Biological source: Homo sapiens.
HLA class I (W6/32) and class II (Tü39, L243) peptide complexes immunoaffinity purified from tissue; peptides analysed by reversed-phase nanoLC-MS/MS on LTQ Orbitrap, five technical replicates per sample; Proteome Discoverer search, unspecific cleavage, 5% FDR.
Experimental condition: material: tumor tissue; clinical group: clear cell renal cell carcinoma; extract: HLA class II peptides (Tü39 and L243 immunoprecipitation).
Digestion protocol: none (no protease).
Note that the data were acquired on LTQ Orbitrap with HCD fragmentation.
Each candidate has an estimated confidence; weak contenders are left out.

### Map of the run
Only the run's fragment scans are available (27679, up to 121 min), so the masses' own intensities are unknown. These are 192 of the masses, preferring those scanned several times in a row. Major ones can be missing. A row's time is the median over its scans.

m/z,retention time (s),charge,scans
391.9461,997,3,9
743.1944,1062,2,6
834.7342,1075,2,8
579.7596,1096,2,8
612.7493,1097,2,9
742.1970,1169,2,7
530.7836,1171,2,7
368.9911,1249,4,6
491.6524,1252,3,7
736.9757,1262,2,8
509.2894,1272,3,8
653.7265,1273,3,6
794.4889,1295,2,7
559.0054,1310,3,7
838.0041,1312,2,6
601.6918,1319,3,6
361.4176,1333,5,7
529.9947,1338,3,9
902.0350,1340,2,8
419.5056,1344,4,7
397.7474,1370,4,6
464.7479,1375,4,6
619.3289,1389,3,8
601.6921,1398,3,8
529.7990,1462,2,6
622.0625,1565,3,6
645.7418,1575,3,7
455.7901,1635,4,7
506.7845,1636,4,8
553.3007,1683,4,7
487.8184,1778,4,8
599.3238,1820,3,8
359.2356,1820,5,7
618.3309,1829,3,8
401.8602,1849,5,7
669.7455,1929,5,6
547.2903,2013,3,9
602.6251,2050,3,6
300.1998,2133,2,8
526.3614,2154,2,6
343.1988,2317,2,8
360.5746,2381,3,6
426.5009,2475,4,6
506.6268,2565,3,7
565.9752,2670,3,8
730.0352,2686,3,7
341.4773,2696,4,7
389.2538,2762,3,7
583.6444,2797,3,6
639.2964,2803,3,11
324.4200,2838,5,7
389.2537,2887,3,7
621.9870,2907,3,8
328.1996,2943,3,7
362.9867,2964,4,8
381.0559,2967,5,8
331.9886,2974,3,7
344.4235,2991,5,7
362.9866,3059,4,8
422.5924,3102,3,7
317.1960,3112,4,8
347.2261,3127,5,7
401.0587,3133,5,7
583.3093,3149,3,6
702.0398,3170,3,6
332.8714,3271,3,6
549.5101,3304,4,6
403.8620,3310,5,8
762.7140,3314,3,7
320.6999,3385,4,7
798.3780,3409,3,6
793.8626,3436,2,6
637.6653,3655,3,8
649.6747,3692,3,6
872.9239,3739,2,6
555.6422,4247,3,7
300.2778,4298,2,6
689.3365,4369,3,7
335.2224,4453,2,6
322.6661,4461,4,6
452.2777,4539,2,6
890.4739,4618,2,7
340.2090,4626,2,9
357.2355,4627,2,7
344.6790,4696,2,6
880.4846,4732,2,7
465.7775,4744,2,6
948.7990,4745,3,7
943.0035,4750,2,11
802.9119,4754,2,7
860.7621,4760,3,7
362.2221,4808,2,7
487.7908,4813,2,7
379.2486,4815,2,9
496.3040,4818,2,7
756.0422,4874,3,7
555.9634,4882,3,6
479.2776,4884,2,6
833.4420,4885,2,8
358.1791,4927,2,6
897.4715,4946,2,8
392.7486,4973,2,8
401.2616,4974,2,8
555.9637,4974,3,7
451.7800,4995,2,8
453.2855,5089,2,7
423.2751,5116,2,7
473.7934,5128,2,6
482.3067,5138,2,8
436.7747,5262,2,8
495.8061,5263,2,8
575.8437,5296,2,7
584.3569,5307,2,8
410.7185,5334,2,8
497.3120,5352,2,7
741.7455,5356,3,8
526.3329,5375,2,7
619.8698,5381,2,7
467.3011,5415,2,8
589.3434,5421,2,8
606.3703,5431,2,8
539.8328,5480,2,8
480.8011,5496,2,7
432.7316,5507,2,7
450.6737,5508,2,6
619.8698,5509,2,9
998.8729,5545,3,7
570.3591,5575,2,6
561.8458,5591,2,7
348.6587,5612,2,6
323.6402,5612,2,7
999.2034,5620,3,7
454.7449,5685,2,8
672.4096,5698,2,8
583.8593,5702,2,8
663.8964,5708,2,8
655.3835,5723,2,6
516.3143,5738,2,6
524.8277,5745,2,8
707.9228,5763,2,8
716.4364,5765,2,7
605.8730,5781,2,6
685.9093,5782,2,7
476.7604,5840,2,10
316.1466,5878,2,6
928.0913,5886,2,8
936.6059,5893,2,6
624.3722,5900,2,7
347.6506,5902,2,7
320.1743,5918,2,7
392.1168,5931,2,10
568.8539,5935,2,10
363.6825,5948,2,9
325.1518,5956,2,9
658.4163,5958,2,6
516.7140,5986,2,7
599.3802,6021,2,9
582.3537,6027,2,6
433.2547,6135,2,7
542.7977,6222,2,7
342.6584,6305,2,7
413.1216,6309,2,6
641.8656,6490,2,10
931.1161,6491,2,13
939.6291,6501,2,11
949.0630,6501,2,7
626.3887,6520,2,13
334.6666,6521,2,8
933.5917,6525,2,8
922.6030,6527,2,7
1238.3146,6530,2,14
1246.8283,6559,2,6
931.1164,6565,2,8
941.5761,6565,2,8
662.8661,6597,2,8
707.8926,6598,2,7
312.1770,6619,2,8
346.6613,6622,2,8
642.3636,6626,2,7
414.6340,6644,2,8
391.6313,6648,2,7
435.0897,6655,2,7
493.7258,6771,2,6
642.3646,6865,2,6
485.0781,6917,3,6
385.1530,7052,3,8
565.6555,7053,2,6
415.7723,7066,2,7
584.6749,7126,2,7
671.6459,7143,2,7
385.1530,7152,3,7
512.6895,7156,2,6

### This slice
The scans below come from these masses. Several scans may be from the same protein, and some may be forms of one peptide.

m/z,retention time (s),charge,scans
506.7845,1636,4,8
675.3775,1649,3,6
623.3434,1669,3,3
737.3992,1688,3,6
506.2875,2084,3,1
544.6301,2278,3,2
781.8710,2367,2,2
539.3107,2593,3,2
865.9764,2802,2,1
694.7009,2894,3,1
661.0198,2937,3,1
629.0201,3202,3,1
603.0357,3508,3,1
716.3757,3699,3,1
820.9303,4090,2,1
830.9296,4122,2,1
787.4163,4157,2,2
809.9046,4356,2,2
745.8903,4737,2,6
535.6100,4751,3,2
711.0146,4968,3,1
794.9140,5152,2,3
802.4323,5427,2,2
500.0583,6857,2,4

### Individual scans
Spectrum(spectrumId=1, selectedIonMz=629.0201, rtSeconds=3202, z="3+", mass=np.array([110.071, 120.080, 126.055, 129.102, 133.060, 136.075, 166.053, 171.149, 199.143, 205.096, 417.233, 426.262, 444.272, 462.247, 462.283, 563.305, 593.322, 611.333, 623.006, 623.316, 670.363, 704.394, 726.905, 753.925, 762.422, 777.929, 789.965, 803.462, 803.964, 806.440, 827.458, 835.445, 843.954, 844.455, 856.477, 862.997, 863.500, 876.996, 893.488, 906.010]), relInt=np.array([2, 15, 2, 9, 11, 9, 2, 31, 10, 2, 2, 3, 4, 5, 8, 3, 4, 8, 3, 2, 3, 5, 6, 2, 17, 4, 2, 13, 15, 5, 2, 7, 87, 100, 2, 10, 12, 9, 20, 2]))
Ions assigned:
ion	m/z
y2 +GG	133.06
y12++	670.36
y13++ +L	726.91
y14++ +A	762.42
y15++ +Y	843.95
y16++ +V	893.49
b2 +VV	199.14
b14++	803.46
b15++ +F	877.00
y15-NH3++	835.45
a2	171.15
int. GF	205.10
Imm-F	120.08
Imm-Y	136.08
b14++ isotope	803.96
y15++ isotope	844.46
Peptide call: VVYALKRQGRTLYGFGG
Posterior probability: 90%
Protein: Histone H4 (H4C1, P62805)

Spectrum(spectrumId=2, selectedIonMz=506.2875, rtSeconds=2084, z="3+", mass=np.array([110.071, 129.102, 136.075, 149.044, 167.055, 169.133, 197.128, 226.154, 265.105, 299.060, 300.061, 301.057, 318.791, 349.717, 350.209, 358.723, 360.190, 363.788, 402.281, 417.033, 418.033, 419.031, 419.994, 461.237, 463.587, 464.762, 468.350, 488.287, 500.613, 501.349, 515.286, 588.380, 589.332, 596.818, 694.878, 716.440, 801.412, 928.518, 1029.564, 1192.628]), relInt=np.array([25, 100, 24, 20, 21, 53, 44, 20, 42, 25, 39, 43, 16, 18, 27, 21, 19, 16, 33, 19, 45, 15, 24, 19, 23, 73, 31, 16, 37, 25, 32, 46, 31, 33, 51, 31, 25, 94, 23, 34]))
Ions assigned:
ion	m/z
y3 +KVR	402.28
y4 +V	501.35
y5 +S	588.38
y6 +Q	716.44
y6++	358.72
y8 +PD	928.52
y8++	464.76
y9 +T	1029.56
y9++	515.29
y10 +Y	1192.63
y10++	596.82
y12++ +PV	694.88
y12+++	463.59
b2 +KP	226.15
b4 +VY	488.29
b5 +T	589.33
b7 +PD	801.41
y6-H2O++	349.72
y6-NH3++	350.21
parent-NH3+++	500.61
int. PV-CO	169.13
int. PV	197.13
int. PVY	360.19
int. PVYT	461.24
Imm-Y	136.08
Peptide call: KPVYTPDQSVKVR
Posterior probability: 99%
Protein: Complement C5 (C5, P01031)

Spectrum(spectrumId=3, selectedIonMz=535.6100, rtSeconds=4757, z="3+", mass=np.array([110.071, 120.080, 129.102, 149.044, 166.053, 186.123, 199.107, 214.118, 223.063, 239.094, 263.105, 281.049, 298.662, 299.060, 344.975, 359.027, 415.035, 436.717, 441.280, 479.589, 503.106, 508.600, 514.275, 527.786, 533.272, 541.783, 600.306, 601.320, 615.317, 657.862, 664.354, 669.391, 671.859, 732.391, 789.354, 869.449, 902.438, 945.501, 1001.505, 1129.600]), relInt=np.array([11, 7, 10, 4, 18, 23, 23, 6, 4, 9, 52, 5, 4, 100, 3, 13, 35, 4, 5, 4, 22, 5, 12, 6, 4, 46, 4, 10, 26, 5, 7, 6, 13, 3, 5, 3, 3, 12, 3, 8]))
Ions assigned:
ion	m/z
y1 +M(ox)	166.05
y2 +P	263.11
y6	789.35
b2 +NV	214.12
b4 +KV	441.28
b6 +LD	669.39
b8 +FE	945.50
b9++ +H	541.78
b10++ +F	615.32
b11++ +L	671.86
y2-CH4SO	199.11
b9-NH3++	533.27
a2	186.12
parent-CH4SO+++	514.28
Imm-H	110.07
Imm-F	120.08
Peptide call: NVKVLDFEHFLPM(ox)
Posterior probability: 99%
Protein: Myosin light polypeptide 6 (MYL6, P60660)

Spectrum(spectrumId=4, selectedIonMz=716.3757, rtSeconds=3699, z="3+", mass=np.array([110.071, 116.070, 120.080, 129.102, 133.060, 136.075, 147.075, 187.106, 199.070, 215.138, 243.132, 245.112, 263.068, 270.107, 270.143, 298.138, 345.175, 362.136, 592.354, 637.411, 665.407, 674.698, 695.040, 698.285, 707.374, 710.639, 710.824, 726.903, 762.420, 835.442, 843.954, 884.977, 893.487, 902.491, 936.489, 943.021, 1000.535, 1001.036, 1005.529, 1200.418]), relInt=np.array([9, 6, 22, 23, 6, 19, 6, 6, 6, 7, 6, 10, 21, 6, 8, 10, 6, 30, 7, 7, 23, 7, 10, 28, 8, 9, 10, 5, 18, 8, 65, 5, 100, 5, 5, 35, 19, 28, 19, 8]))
Relative to scan 1, the neutral mass is about 262.07 Da heavier. Recurring here: scan 1's y2, y13++, y14++, y15++ and y16++.
Ions assigned:
ion	m/z
y2 +GG	133.06
y13++	726.90
y14++ +A	762.42
y15++ +Y	843.95
y16++ +V	893.49
y17++ +V	943.02
y18++ +D	1000.54
b2 +M(ox)D	263.07
b3 +V	362.14
b8	936.49
y15-NH3++	835.44
y16-NH3++	884.98
b2-CH4SO	199.07
b3-CH4SO	298.14
parent-CH4SO+++	695.04
int. TL	215.14
Imm-F	120.08
Imm-Y	136.08
y18++ isotope	1001.04
Peptide call: M(ox)DVVYALKRQGRTLYGFGG
Posterior probability: 90%
Protein: Histone H4 (H4C1, P62805)

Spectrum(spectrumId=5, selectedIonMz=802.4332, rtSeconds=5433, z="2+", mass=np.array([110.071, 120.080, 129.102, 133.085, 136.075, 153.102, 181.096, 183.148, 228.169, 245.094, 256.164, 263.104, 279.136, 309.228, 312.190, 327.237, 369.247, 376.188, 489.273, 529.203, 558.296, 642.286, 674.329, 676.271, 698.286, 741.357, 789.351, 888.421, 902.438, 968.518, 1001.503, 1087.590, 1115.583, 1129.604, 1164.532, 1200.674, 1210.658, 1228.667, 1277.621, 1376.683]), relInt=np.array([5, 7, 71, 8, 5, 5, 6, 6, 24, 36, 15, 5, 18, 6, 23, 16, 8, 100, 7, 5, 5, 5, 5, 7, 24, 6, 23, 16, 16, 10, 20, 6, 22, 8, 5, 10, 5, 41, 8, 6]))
Ions assigned:
ion	m/z
y2 +M(ox)L	279.14
y3 +P	376.19
y4 +L	489.27
y7 +EHF	902.44
y9 +DF	1164.53
y10 +L	1277.62
y11 +V	1376.68
b2 +VK	228.17
b3 +V	327.24
b8	968.52
b9 +F	1115.58
b9++	558.30
b10 +L	1228.67
y3-CH4SO	312.19
b3-H2O	309.23
b10-H2O	1210.66
a9	1087.59
a10	1200.67
int. PM(ox)	245.09
int. DFEH	529.20
Imm-H	110.07
Imm-F	120.08
Peptide call: VKVLDFEHFLPM(ox)L
Posterior probability: 98%
Protein: Myosin light polypeptide 6 (MYL6, P60660)

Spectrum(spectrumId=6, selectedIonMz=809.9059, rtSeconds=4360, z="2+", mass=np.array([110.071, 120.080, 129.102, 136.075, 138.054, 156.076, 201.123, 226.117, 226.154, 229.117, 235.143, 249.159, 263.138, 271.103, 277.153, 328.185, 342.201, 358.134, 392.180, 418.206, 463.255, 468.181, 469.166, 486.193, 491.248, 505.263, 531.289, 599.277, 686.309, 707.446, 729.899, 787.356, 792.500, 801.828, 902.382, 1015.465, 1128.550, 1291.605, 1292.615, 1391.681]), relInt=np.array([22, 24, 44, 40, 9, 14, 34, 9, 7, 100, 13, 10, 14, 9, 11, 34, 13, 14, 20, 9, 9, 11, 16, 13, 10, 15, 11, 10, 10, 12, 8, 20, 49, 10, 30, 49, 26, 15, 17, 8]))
Ions assigned:
ion	m/z
y1 +H	156.08
y2 +D	271.10
y3 +S	358.13
y4 +Q	486.19
y5 +I	599.28
y6 +S	686.31
y7 +T	787.36
y8 +D	902.38
y9 +L	1015.47
y10 +L	1128.55
y11 +Y	1291.61
b2 +VE	229.12
b3 +V	328.19
b4 +Y	491.25
y4-H2O	468.18
y4-NH3	469.17
a2	201.12
a4	463.26
int. VY-CO	235.14
int. YL-CO	249.16
int. VY	263.14
int. YL	277.15
int. LLD	342.20
int. EVY	392.18
int. EVYL	505.26
Imm-H	110.07
Imm-Y	136.08
y11 isotope	1292.62
Peptide call: VEVYLLDTSIQSDH
Posterior probability: 99%
Protein: Proprotein convertase subtilisin/kexin type 9 (PCSK9, Q8NBP7)

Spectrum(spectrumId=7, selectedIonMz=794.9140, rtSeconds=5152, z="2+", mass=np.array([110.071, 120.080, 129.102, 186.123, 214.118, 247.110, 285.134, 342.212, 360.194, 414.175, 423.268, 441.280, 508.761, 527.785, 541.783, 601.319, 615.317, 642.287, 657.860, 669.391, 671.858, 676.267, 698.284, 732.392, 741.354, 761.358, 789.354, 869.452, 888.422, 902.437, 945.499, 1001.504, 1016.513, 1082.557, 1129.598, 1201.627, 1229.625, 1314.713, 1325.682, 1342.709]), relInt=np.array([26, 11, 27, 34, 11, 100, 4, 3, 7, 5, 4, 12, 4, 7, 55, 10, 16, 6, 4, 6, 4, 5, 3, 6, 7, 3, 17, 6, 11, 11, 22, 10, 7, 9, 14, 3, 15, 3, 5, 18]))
Against scan 3, the neutral mass is about 15.99 Da lighter. The peaks in common include that scan's b2, b4, b6, b8, b9++, b10++ and b11++. Shifted by that mass: that scan's y2 to 247.11.
Ions assigned:
ion	m/z
y2 +PM	247.11
y3 +L	360.19
b2 +NV	214.12
b3 +K	342.21
b4 +V	441.28
b6 +LD	669.39
b8 +FE	945.50
b9 +H	1082.56
b9++	541.78
b10 +F	1229.63
b10++	615.32
b11 +L	1342.71
b11++	671.86
b4-H2O	423.27
b11-NH3	1325.68
a2	186.12
a10	1201.63
a11	1314.71
int. HF	285.13
int. FEH	414.18
Imm-H	110.07
Imm-F	120.08
Peptide call: NVKVLDFEHFLPM
Posterior probability: 99%
Protein: Myosin light polypeptide 6 (MYL6, P60660)

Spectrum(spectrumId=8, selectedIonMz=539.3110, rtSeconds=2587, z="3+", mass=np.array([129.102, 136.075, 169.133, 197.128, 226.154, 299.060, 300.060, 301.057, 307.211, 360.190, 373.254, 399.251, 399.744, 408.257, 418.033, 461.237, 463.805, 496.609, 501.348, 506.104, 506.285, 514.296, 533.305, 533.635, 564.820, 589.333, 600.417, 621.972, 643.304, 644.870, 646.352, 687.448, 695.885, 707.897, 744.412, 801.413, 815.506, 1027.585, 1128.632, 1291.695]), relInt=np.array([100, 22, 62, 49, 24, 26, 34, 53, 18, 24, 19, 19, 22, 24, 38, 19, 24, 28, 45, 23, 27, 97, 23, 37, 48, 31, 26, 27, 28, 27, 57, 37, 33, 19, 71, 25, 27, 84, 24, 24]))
Relative to scan 2, this peptide measures about 99.07 Da heavier. Recurring here: scan 2's b2, b5 and b7. Shifted by that mass, divided by the ion's charge: scan 2's y3 to 501.35 (y4 here), y4 to 600.42 (y5 here), y5 to 687.45 (y6 here), y6 to 815.51 (y7 here), y6++ to 408.26 (y7++ here).
Ions assigned:
ion	m/z
y3 +VRV	373.25
y4 +K	501.35
y5 +V	600.42
y6 +S	687.45
y7 +Q	815.51
y7++	408.26
y9 +PD	1027.59
y9++	514.30
y10 +T	1128.63
y10++	564.82
y11 +Y	1291.70
y11++	646.35
y12++ +V	695.89
y13++ +P	744.41
y13+++	496.61
b2 +KP	226.15
b5 +VYT	589.33
b7 +PD	801.41
y7-H2O++	399.25
y7-NH3++	399.74
b3-H2O	307.21
parent-H2O+++	533.31
parent-NH3+++	533.64
int. PV-CO	169.13
int. PV	197.13
int. PVY	360.19
int. PVYT	461.24
Imm-Y	136.08
Peptide call: KPVYTPDQSVKVRV
Posterior probability: 99%
Protein: Complement C5 (C5, P01031)

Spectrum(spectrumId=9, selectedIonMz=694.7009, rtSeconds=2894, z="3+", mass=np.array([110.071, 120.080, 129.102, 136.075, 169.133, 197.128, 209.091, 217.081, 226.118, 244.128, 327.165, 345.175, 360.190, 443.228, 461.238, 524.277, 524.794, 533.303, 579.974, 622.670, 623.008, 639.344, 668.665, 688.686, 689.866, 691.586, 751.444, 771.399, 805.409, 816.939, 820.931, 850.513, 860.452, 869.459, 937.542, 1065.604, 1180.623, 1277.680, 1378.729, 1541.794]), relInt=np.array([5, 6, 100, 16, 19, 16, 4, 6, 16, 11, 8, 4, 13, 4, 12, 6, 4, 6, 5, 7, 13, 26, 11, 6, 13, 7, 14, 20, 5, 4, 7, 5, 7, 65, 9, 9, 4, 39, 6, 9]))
Ions assigned:
ion	m/z
y4	524.28
y6 +KV	751.44
y7 +V	850.51
y8 +S	937.54
y9 +Q	1065.60
y9++	533.30
y10 +D	1180.62
y11 +P	1277.68
y11++	639.34
y12 +T	1378.73
y12++	689.87
y13 +Y	1541.79
y13++	771.40
y14++ +V	820.93
y15++ +P	869.46
y15+++	579.97
y16+++ +K	622.67
b2 +TD	217.08
b3 +K	345.18
b7	805.41
y9-NH3++	524.79
y15-H2O++	860.45
b3-H2O	327.17
int. PV-CO	169.13
int. PV	197.13
int. DK	244.13
int. PVY	360.19
int. PVYT	461.24
Imm-Y	136.08
y16+++ isotope	623.01
Peptide call: TDKPVYTPDQSVKVRVYS
Posterior probability: 99%
Protein: Complement C5 (C5, P01031)

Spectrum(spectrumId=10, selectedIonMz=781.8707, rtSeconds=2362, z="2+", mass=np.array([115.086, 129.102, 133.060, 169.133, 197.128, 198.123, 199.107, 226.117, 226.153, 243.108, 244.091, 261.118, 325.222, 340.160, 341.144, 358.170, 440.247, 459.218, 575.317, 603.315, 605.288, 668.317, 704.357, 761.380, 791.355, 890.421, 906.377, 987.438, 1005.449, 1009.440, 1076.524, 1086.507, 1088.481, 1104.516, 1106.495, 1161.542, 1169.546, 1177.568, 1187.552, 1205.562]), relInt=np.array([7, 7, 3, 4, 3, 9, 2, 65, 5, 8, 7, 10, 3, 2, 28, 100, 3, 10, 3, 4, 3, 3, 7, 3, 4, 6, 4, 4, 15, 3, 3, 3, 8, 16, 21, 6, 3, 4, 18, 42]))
Ions assigned:
ion	m/z
y1 +N	133.06
y2 +Q	261.12
y3 +P	358.17
y4 +T	459.22
b2 +VP	197.13
b3 +K	325.22
b4 +D	440.25
b5 +Y	603.32
b6 +T	704.36
b7 +G	761.38
b8 +E	890.42
b9 +D	1005.45
b10 +V	1104.52
b11 +T	1205.56
y2-H2O	243.11
y2-NH3	244.09
y3-H2O	340.16
y3-NH3	341.14
b9-H2O	987.44
b10-H2O	1086.51
b11-H2O	1187.55
a2	169.13
a5	575.32
a10	1076.52
a11	1177.57
int. PQ-CO	198.12
int. TP	199.11
int. PQ	226.12
int. PK	226.15
int. PKDYT	605.29
Peptide call: VPKDYTGEDVTPQN
Posterior probability: 99%
Protein: Legumain (LGMN, Q99538)

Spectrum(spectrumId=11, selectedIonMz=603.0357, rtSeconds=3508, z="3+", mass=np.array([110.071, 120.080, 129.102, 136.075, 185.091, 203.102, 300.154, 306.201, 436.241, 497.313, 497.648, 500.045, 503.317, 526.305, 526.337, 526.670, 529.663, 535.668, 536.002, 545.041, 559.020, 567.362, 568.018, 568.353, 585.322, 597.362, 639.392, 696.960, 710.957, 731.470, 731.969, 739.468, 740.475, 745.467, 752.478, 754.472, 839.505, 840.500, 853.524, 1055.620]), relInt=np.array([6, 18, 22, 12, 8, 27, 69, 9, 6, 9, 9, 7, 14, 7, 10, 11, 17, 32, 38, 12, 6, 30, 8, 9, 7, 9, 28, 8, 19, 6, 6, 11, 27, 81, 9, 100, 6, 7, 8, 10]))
Ions assigned:
ion	m/z
y2 +PS	203.10
y3 +P	300.15
y10	1055.62
b5	526.31
b6 +I	639.39
b7 +L	752.48
b8 +S	839.51
b13++	710.96
b14++ +S	754.47
y2-H2O	185.09
b14-H2O++	745.47
parent-NH3+++	597.36
Peptide call: AIRGQILSKLRLASPPS
Posterior probability: 99%
Protein: Transforming growth factor beta-1 proprotein (TGFB1, P01137)

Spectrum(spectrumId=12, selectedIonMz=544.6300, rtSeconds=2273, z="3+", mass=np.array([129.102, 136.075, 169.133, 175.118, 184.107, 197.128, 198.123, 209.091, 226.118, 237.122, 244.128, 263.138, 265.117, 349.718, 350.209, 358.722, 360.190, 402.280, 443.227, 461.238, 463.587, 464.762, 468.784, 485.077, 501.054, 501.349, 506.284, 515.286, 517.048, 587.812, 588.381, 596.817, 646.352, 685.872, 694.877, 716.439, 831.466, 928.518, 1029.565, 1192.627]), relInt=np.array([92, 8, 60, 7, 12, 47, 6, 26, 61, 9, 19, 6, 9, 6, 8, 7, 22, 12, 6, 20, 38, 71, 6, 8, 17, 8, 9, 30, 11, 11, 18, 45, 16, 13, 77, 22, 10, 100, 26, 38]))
Against scan 2, this peptide measures about 115.03 Da heavier. The peaks in common include scan 2's y8, y8++, y9, y9++, y10, y10++, y12++ and y12+++.
Ions assigned:
ion	m/z
y1 +R	175.12
y3 +KV	402.28
y4 +V	501.35
y5 +S	588.38
y6 +Q	716.44
y6++	358.72
y7 +D	831.47
y8 +P	928.52
y8++	464.76
y9 +T	1029.57
y9++	515.29
y10 +Y	1192.63
y10++	596.82
y11++ +V	646.35
y12++ +P	694.88
y12+++	463.59
b2 +DK	244.13
y6-H2O++	349.72
y6-NH3++	350.21
y9-H2O++	506.28
y10-H2O++	587.81
y12-H2O++	685.87
b2-H2O	226.12
int. PV-CO	169.13
int. PV	197.13
int. YT-CO	237.12
int. VY	263.14
int. YT	265.12
int. PVY	360.19
int. PVYT	461.24
Imm-Y	136.08
Peptide call: DKPVYTPDQSVKVR
Posterior probability: 99%
Protein: Complement C5 (C5, P01031)

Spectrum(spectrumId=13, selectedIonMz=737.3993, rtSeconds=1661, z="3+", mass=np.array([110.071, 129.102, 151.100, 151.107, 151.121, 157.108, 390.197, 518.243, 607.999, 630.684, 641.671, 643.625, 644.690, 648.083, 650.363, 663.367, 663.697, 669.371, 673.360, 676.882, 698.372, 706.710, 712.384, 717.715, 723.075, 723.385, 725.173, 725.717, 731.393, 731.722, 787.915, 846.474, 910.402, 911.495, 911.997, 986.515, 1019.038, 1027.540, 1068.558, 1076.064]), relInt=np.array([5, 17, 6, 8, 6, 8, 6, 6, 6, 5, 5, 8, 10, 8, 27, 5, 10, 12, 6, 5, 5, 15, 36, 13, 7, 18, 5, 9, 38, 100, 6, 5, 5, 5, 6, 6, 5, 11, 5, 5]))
Ions assigned:
ion	m/z
y4	390.20
y9	986.52
y13++	787.92
y17++	1027.54
b10++	676.88
b13++ +PLE	846.47
parent-H2O+++	731.39
parent-NH3+++	731.72
Peptide call: RPPRERRFEKPLEEKGEG
Posterior probability: 90%
Protein: SERPINE1 mRNA-binding protein 1 (SERBP1, Q8NC51)

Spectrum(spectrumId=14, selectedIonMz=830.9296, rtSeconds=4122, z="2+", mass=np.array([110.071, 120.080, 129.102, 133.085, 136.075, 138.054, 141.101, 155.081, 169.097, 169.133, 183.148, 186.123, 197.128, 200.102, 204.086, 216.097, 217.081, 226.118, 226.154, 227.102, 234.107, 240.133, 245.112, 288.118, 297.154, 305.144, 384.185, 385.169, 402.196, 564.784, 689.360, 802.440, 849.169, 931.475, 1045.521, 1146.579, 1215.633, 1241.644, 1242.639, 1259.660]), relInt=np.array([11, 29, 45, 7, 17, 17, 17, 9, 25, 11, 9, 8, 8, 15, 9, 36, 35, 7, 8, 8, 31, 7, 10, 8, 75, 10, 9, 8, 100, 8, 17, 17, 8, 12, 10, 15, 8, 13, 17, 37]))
Ions assigned:
ion	m/z
y2 +QS	234.11
y3 +A	305.14
y4 +P	402.20
b6	689.36
b7 +L	802.44
b8 +E	931.48
b9 +N	1045.52
b10 +T	1146.58
b11 +L	1259.66
y2-H2O	216.10
y2-NH3	217.08
y3-NH3	288.12
y4-H2O	384.19
y4-NH3	385.17
y11-NH3	1215.63
b3-H2O	297.15
b10-H2O++	564.78
b11-H2O	1241.64
b11-NH3	1242.64
int. PA-CO	141.10
int. PA	169.10
int. AQ	200.10
Imm-F	120.08
Peptide call: KADNFLLENTLPAQS
Posterior probability: 99%
Protein: Complement C5 (C5, P01031)

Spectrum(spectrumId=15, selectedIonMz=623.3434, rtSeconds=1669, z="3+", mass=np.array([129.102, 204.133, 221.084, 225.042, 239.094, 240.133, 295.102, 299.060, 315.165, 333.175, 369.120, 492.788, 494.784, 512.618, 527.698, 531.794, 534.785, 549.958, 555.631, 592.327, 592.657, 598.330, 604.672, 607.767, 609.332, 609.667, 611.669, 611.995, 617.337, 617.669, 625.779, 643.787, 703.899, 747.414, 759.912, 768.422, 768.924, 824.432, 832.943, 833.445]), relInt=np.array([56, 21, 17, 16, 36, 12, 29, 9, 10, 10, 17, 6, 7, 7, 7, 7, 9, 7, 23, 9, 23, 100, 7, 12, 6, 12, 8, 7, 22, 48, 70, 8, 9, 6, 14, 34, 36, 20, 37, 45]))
Ions assigned:
ion	m/z
y2 +KG	204.13
y3 +E	333.18
b8++	534.79
b11++ +KPL	703.90
b12++ +E	768.42
b13++ +E	832.94
y3-H2O	315.17
b12-NH3++	759.91
b13-NH3++	824.43
parent-H2O+++	617.34
parent-NH3+++	617.67
b12++ isotope	768.92
b13++ isotope	833.45
Peptide call: PPRERRFEKPLEEKG
Posterior probability: 90%
Protein: SERPINE1 mRNA-binding protein 1 (SERBP1, Q8NC51)

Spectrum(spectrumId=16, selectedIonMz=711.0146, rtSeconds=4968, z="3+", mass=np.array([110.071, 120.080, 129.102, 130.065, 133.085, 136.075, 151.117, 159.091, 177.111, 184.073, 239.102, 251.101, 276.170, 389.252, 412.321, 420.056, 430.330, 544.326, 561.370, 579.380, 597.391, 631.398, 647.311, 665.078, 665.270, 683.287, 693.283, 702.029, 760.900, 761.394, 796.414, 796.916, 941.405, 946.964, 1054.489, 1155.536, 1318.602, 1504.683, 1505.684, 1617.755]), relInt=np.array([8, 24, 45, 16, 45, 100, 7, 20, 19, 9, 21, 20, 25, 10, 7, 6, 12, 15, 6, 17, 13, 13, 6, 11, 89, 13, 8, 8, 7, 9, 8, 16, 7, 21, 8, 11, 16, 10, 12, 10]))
Ions assigned:
ion	m/z
y2 +YG	239.10
b2 +FK	276.17
b3 +L	389.25
b12++	760.90
b13++ +A	796.41
b15++ +WD	946.96
Imm-F	120.08
Imm-Y	136.08
Imm-W	159.09
Peptide call: FKLWYTLDRAPEAWDYG
Posterior probability: 90%
Protein: NADH-cytochrome b5 reductase 3 (CYB5R3, P00387)

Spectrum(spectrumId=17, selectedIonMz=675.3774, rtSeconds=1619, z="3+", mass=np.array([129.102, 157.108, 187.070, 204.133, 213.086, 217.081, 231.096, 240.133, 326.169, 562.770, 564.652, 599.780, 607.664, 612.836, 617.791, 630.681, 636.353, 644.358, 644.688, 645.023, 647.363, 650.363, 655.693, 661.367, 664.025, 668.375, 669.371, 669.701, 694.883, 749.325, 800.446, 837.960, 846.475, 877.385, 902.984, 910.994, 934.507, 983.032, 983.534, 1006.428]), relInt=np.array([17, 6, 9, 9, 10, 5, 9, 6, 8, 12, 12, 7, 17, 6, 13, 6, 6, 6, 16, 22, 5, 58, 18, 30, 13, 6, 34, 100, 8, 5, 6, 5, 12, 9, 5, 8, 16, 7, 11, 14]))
Relative to scan 15, this peptide measures about 156.10 Da heavier. Shared peaks include that scan's y2. Shifted by that mass, divided by the ion's charge: that scan's b8++ to 612.84 (b9++ here), b12++ to 846.48 (b13++ here), b13++ to 910.99 (b14++ here).
Ions assigned:
ion	m/z
y2 +KG	204.13
y7	800.45
y11++	694.88
y15++	934.51
b5	636.35
b9++	612.84
b13++	846.48
b14++ +E	910.99
b10-NH3++	668.38
b13-NH3++	837.96
parent-H2O+++	669.37
parent-NH3+++	669.70
Peptide call: RPPRERRFEKPLEEKG
Posterior probability: 90%
Protein: SERPINE1 mRNA-binding protein 1 (SERBP1, Q8NC51)

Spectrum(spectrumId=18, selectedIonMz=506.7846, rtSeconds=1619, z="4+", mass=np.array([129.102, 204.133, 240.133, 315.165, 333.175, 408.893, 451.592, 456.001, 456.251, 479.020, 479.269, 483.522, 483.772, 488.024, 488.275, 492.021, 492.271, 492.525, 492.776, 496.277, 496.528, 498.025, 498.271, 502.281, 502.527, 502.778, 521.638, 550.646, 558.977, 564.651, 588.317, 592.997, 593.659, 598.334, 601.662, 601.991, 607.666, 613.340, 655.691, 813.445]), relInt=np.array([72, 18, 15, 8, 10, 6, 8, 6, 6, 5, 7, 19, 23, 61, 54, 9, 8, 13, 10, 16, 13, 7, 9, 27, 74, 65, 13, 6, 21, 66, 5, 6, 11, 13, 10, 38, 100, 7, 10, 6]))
Ions assigned:
ion	m/z
y2 +KG	204.13
y3 +E	333.18
b9+++	408.89
b10+++ +K	451.59
b12+++ +PL	521.64
b13+++ +E	564.65
b14+++ +E	607.67
y3-H2O	315.17
parent-H2O++++	502.28
parent-NH3++++	502.53
parent-NH3++++ isotope	502.78
Peptide call: RPPRERRFEKPLEEKG
Posterior probability: 90%
Protein: SERPINE1 mRNA-binding protein 1 (SERBP1, Q8NC51)

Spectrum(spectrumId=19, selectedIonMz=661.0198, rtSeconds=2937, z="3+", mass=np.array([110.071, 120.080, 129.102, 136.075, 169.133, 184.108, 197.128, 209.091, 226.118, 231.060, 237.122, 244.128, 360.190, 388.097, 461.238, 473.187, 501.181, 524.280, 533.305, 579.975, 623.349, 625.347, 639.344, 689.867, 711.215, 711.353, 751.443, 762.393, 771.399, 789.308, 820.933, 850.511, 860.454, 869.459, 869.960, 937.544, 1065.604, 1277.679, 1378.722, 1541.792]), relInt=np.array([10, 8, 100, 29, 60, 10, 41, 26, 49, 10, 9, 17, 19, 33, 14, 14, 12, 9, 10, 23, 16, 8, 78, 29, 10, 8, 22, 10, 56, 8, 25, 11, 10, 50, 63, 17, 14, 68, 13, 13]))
Against scan 9, the neutral mass is about 101.04 Da lighter. Recurring here: that scan's y11++, y12, y12++, y13, y13++, y14++, y15++ and y15+++. Shifted by that mass: that scan's b3 to 244.13 (b2 here).
Ions assigned:
ion	m/z
y4	524.28
y5 +V	623.35
y6 +K	751.44
y7 +V	850.51
y8 +S	937.54
y9 +Q	1065.60
y9++	533.31
y11 +PD	1277.68
y11++	639.34
y12 +T	1378.72
y12++	689.87
y13 +Y	1541.79
y13++	771.40
y14++ +V	820.93
y15++ +P	869.46
y15+++	579.98
b2 +DK	244.13
y13-H2O++	762.39
y15-H2O++	860.45
b2-H2O	226.12
int. PV-CO	169.13
int. PV	197.13
int. PVY	360.19
int. PVYT	461.24
Imm-Y	136.08
y15++ isotope	869.96
Peptide call: DKPVYTPDQSVKVRVYS
Posterior probability: 99%
Protein: Complement C5 (C5, P01031)

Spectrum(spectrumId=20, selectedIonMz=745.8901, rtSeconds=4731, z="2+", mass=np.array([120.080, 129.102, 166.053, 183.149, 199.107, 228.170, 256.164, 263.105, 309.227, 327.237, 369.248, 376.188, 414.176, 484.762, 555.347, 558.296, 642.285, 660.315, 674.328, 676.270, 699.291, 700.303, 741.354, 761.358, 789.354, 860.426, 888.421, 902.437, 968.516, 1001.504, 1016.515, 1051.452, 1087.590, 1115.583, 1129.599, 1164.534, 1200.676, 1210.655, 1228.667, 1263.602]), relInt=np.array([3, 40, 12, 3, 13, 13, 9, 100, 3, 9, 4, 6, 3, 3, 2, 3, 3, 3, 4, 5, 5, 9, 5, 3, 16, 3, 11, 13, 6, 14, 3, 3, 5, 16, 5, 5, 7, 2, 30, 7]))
Compared with scan 5, this peptide measures about 113.09 Da lighter. The peaks in common include scan 5's b2, b3, b8, b9, b9++ and b10. Moved by the same mass: scan 5's y2 to 166.05 (y1 here), y3 to 263.11 (y2 here), y4 to 376.19 (y3 here), y7 to 789.35 (y6 here), y9 to 1051.45 (y8 here).
Ions assigned:
ion	m/z
y1 +M(ox)	166.05
y2 +P	263.11
y3 +L	376.19
y5 +HF	660.32
y6 +E	789.35
y8 +DF	1051.45
y9 +L	1164.53
y10 +V	1263.60
b2 +VK	228.17
b3 +V	327.24
b5 +LD	555.35
b8 +FEH	968.52
b8++	484.76
b9 +F	1115.58
b9++	558.30
b10 +L	1228.67
y2-CH4SO	199.11
b3-H2O	309.23
b10-H2O	1210.66
a9	1087.59
a10	1200.68
int. FEH	414.18
Imm-F	120.08
Peptide call: VKVLDFEHFLPM(ox)
Posterior probability: 99%
Protein: Myosin light polypeptide 6 (MYL6, P60660)

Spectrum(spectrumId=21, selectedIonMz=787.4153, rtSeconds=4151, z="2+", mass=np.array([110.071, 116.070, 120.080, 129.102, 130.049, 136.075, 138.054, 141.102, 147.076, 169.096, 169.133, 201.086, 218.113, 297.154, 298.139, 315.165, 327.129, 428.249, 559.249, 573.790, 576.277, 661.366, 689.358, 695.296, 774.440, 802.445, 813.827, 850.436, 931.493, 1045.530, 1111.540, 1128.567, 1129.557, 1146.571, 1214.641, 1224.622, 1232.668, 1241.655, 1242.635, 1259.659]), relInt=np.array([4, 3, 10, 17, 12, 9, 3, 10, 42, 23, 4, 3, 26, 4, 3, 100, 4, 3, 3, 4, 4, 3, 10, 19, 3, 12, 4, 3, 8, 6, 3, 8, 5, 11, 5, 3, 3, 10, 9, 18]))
Against scan 14, the neutral mass is about 87.03 Da lighter. The peaks in common include scan 14's b6, b7, b8, b9, b10 and b11. Shifted by that mass: scan 14's y2 to 147.08 (y1 here), y3 to 218.11 (y2 here).
Ions assigned:
ion	m/z
y1 +Q	147.08
y2 +A	218.11
y4 +LP	428.25
b3 +KAD	315.17
b5 +NF	576.28
b6 +L	689.36
b7 +L	802.45
b8 +E	931.49
b9 +N	1045.53
b10 +T	1146.57
b10++	573.79
b11 +L	1259.66
y1-NH3	130.05
y2-NH3	201.09
b3-H2O	297.15
b3-NH3	298.14
b5-NH3	559.25
b10-H2O	1128.57
b10-NH3	1129.56
b11-H2O	1241.66
b11-NH3	1242.64
a6	661.37
int. PA-CO	141.10
int. PA	169.10
Imm-F	120.08
Peptide call: KADNFLLENTLPAQ
Posterior probability: 99%
Protein: Complement C5 (C5, P01031)

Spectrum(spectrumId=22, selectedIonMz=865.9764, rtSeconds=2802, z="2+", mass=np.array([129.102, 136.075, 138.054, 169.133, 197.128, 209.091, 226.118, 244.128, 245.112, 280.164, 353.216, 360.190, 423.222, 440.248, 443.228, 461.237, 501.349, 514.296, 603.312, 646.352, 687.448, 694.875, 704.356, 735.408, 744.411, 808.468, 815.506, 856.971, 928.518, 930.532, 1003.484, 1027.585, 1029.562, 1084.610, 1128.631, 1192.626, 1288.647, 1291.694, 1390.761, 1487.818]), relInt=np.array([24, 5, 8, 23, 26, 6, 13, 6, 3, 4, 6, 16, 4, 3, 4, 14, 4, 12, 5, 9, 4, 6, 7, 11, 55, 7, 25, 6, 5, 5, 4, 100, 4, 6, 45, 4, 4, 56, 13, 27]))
Relative to scan 12, this peptide measures about 99.07 Da heavier. The peaks in common include that scan's b2. Shifted by that mass: that scan's y3 to 501.35 (y4 here), y5 to 687.45 (y6 here), y6 to 815.51 (y7 here), y7 to 930.53 (y8 here), y8 to 1027.59 (y9 here).
Ions assigned:
ion	m/z
y4	501.35
y6 +SV	687.45
y7 +Q	815.51
y8 +D	930.53
y9 +P	1027.59
y9++	514.30
y10 +T	1128.63
y11 +Y	1291.69
y11++	646.35
y12 +V	1390.76
y13 +P	1487.82
y13++	744.41
b2 +DK	244.13
b4 +PV	440.25
b5 +Y	603.31
b6 +T	704.36
y13-H2O++	735.41
b2-H2O	226.12
b4-NH3	423.22
parent-H2O++	856.97
int. PV-CO	169.13
int. PV	197.13
int. PVY	360.19
int. PVYT	461.24
Imm-Y	136.08
Peptide call: DKPVYTPDQSVKVRV
Posterior probability: 99%
Protein: Complement C5 (C5, P01031)

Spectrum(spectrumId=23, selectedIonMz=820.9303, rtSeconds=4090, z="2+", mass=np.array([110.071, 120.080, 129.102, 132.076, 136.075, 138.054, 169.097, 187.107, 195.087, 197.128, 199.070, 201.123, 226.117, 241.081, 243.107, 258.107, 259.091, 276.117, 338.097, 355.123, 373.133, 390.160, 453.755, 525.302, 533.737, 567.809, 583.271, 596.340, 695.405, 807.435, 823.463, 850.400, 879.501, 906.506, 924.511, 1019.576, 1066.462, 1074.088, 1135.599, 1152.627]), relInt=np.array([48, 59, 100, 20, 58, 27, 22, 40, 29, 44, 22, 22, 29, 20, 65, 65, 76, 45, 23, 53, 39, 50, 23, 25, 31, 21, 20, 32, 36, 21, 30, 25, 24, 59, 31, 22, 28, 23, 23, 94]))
Ions assigned:
ion	m/z
y2 +QE	276.12
y3 +N	390.16
b2 +VP	197.13
b7	695.41
b8 +Q	823.46
b9 +T	924.51
b11 +ID	1152.63
y2-H2O	258.11
y2-NH3	259.09
y3-NH3	373.13
b9-H2O	906.51
b10-H2O	1019.58
b11-NH3	1135.60
int. VT	201.12
int. NQ	243.11
int. PVTLN	525.30
int. PVTLNA	596.34
Peptide call: VPVTLNAQTIDVNQE
Posterior probability: 99%
Protein: Complement C5 (C5, P01031)

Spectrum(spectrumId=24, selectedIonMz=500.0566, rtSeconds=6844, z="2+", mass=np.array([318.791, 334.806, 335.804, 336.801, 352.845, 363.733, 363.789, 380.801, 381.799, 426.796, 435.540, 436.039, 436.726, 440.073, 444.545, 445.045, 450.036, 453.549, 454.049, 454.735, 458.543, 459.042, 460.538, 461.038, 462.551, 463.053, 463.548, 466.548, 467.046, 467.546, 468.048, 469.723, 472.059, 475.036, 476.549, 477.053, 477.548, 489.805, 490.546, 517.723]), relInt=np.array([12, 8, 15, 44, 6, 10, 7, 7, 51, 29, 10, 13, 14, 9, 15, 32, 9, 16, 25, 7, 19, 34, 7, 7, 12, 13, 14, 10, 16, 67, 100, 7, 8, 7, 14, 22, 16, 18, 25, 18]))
Ions assigned: none
Peptide call: no peptide assigned

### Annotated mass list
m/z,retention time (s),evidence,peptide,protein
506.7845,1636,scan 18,RPPRERRFEKPLEEKG,SERBP1
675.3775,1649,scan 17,RPPRERRFEKPLEEKG,SERBP1
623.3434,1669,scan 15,PPRERRFEKPLEEKG,SERBP1
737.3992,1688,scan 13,RPPRERRFEKPLEEKGEG,SERBP1
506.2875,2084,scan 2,KPVYTPDQSVKVR,C5
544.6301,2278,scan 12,DKPVYTPDQSVKVR,C5
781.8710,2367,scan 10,VPKDYTGEDVTPQN,LGMN
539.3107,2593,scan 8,KPVYTPDQSVKVRV,C5
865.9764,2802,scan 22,DKPVYTPDQSVKVRV,C5
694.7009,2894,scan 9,TDKPVYTPDQSVKVRVYS,C5
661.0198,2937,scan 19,DKPVYTPDQSVKVRVYS,C5
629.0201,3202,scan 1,VVYALKRQGRTLYGFGG,H4C1
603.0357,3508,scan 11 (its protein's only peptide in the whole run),AIRGQILSKLRLASPPS,TGFB1 (rests on one peptide)
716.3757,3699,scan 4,M(ox)DVVYALKRQGRTLYGFGG,H4C1
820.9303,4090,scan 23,VPVTLNAQTIDVNQE,C5
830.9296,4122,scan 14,KADNFLLENTLPAQS,C5
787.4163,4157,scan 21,KADNFLLENTLPAQ,C5
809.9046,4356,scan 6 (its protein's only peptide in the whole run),VEVYLLDTSIQSDH,PCSK9 (rests on one peptide)
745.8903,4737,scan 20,VKVLDFEHFLPM(ox),MYL6
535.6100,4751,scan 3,NVKVLDFEHFLPM(ox),MYL6
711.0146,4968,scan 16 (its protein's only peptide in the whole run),FKLWYTLDRAPEAWDYG,CYB5R3 (rests on one peptide)
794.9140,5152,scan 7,NVKVLDFEHFLPM,MYL6
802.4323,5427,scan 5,VKVLDFEHFLPM(ox)L,MYL6
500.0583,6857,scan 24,unassigned,-

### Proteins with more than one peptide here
- Scans 1 and 4: 2 peptides of Histone H4 (H4C1, P62805). These scans cover residues 85-103 of its 103 residues.
- Scans 2, 8, 9, 12, 14, 19, 21, 22 and 23: 9 peptides of Complement C5 (C5, P01031). These scans cover residues 130-147, 386-400 and 1170-1184 of its 1676 residues.
- Scans 3, 5, 7 and 20: 3 peptides of Myosin light polypeptide 6 (MYL6, P60660). These scans cover residues 61-74 of its 151 residues.
- Scans 13, 15, 17 and 18: 3 peptides of SERPINE1 mRNA-binding protein 1 (SERBP1, Q8NC51). These scans cover residues 131-148 of its 408 residues.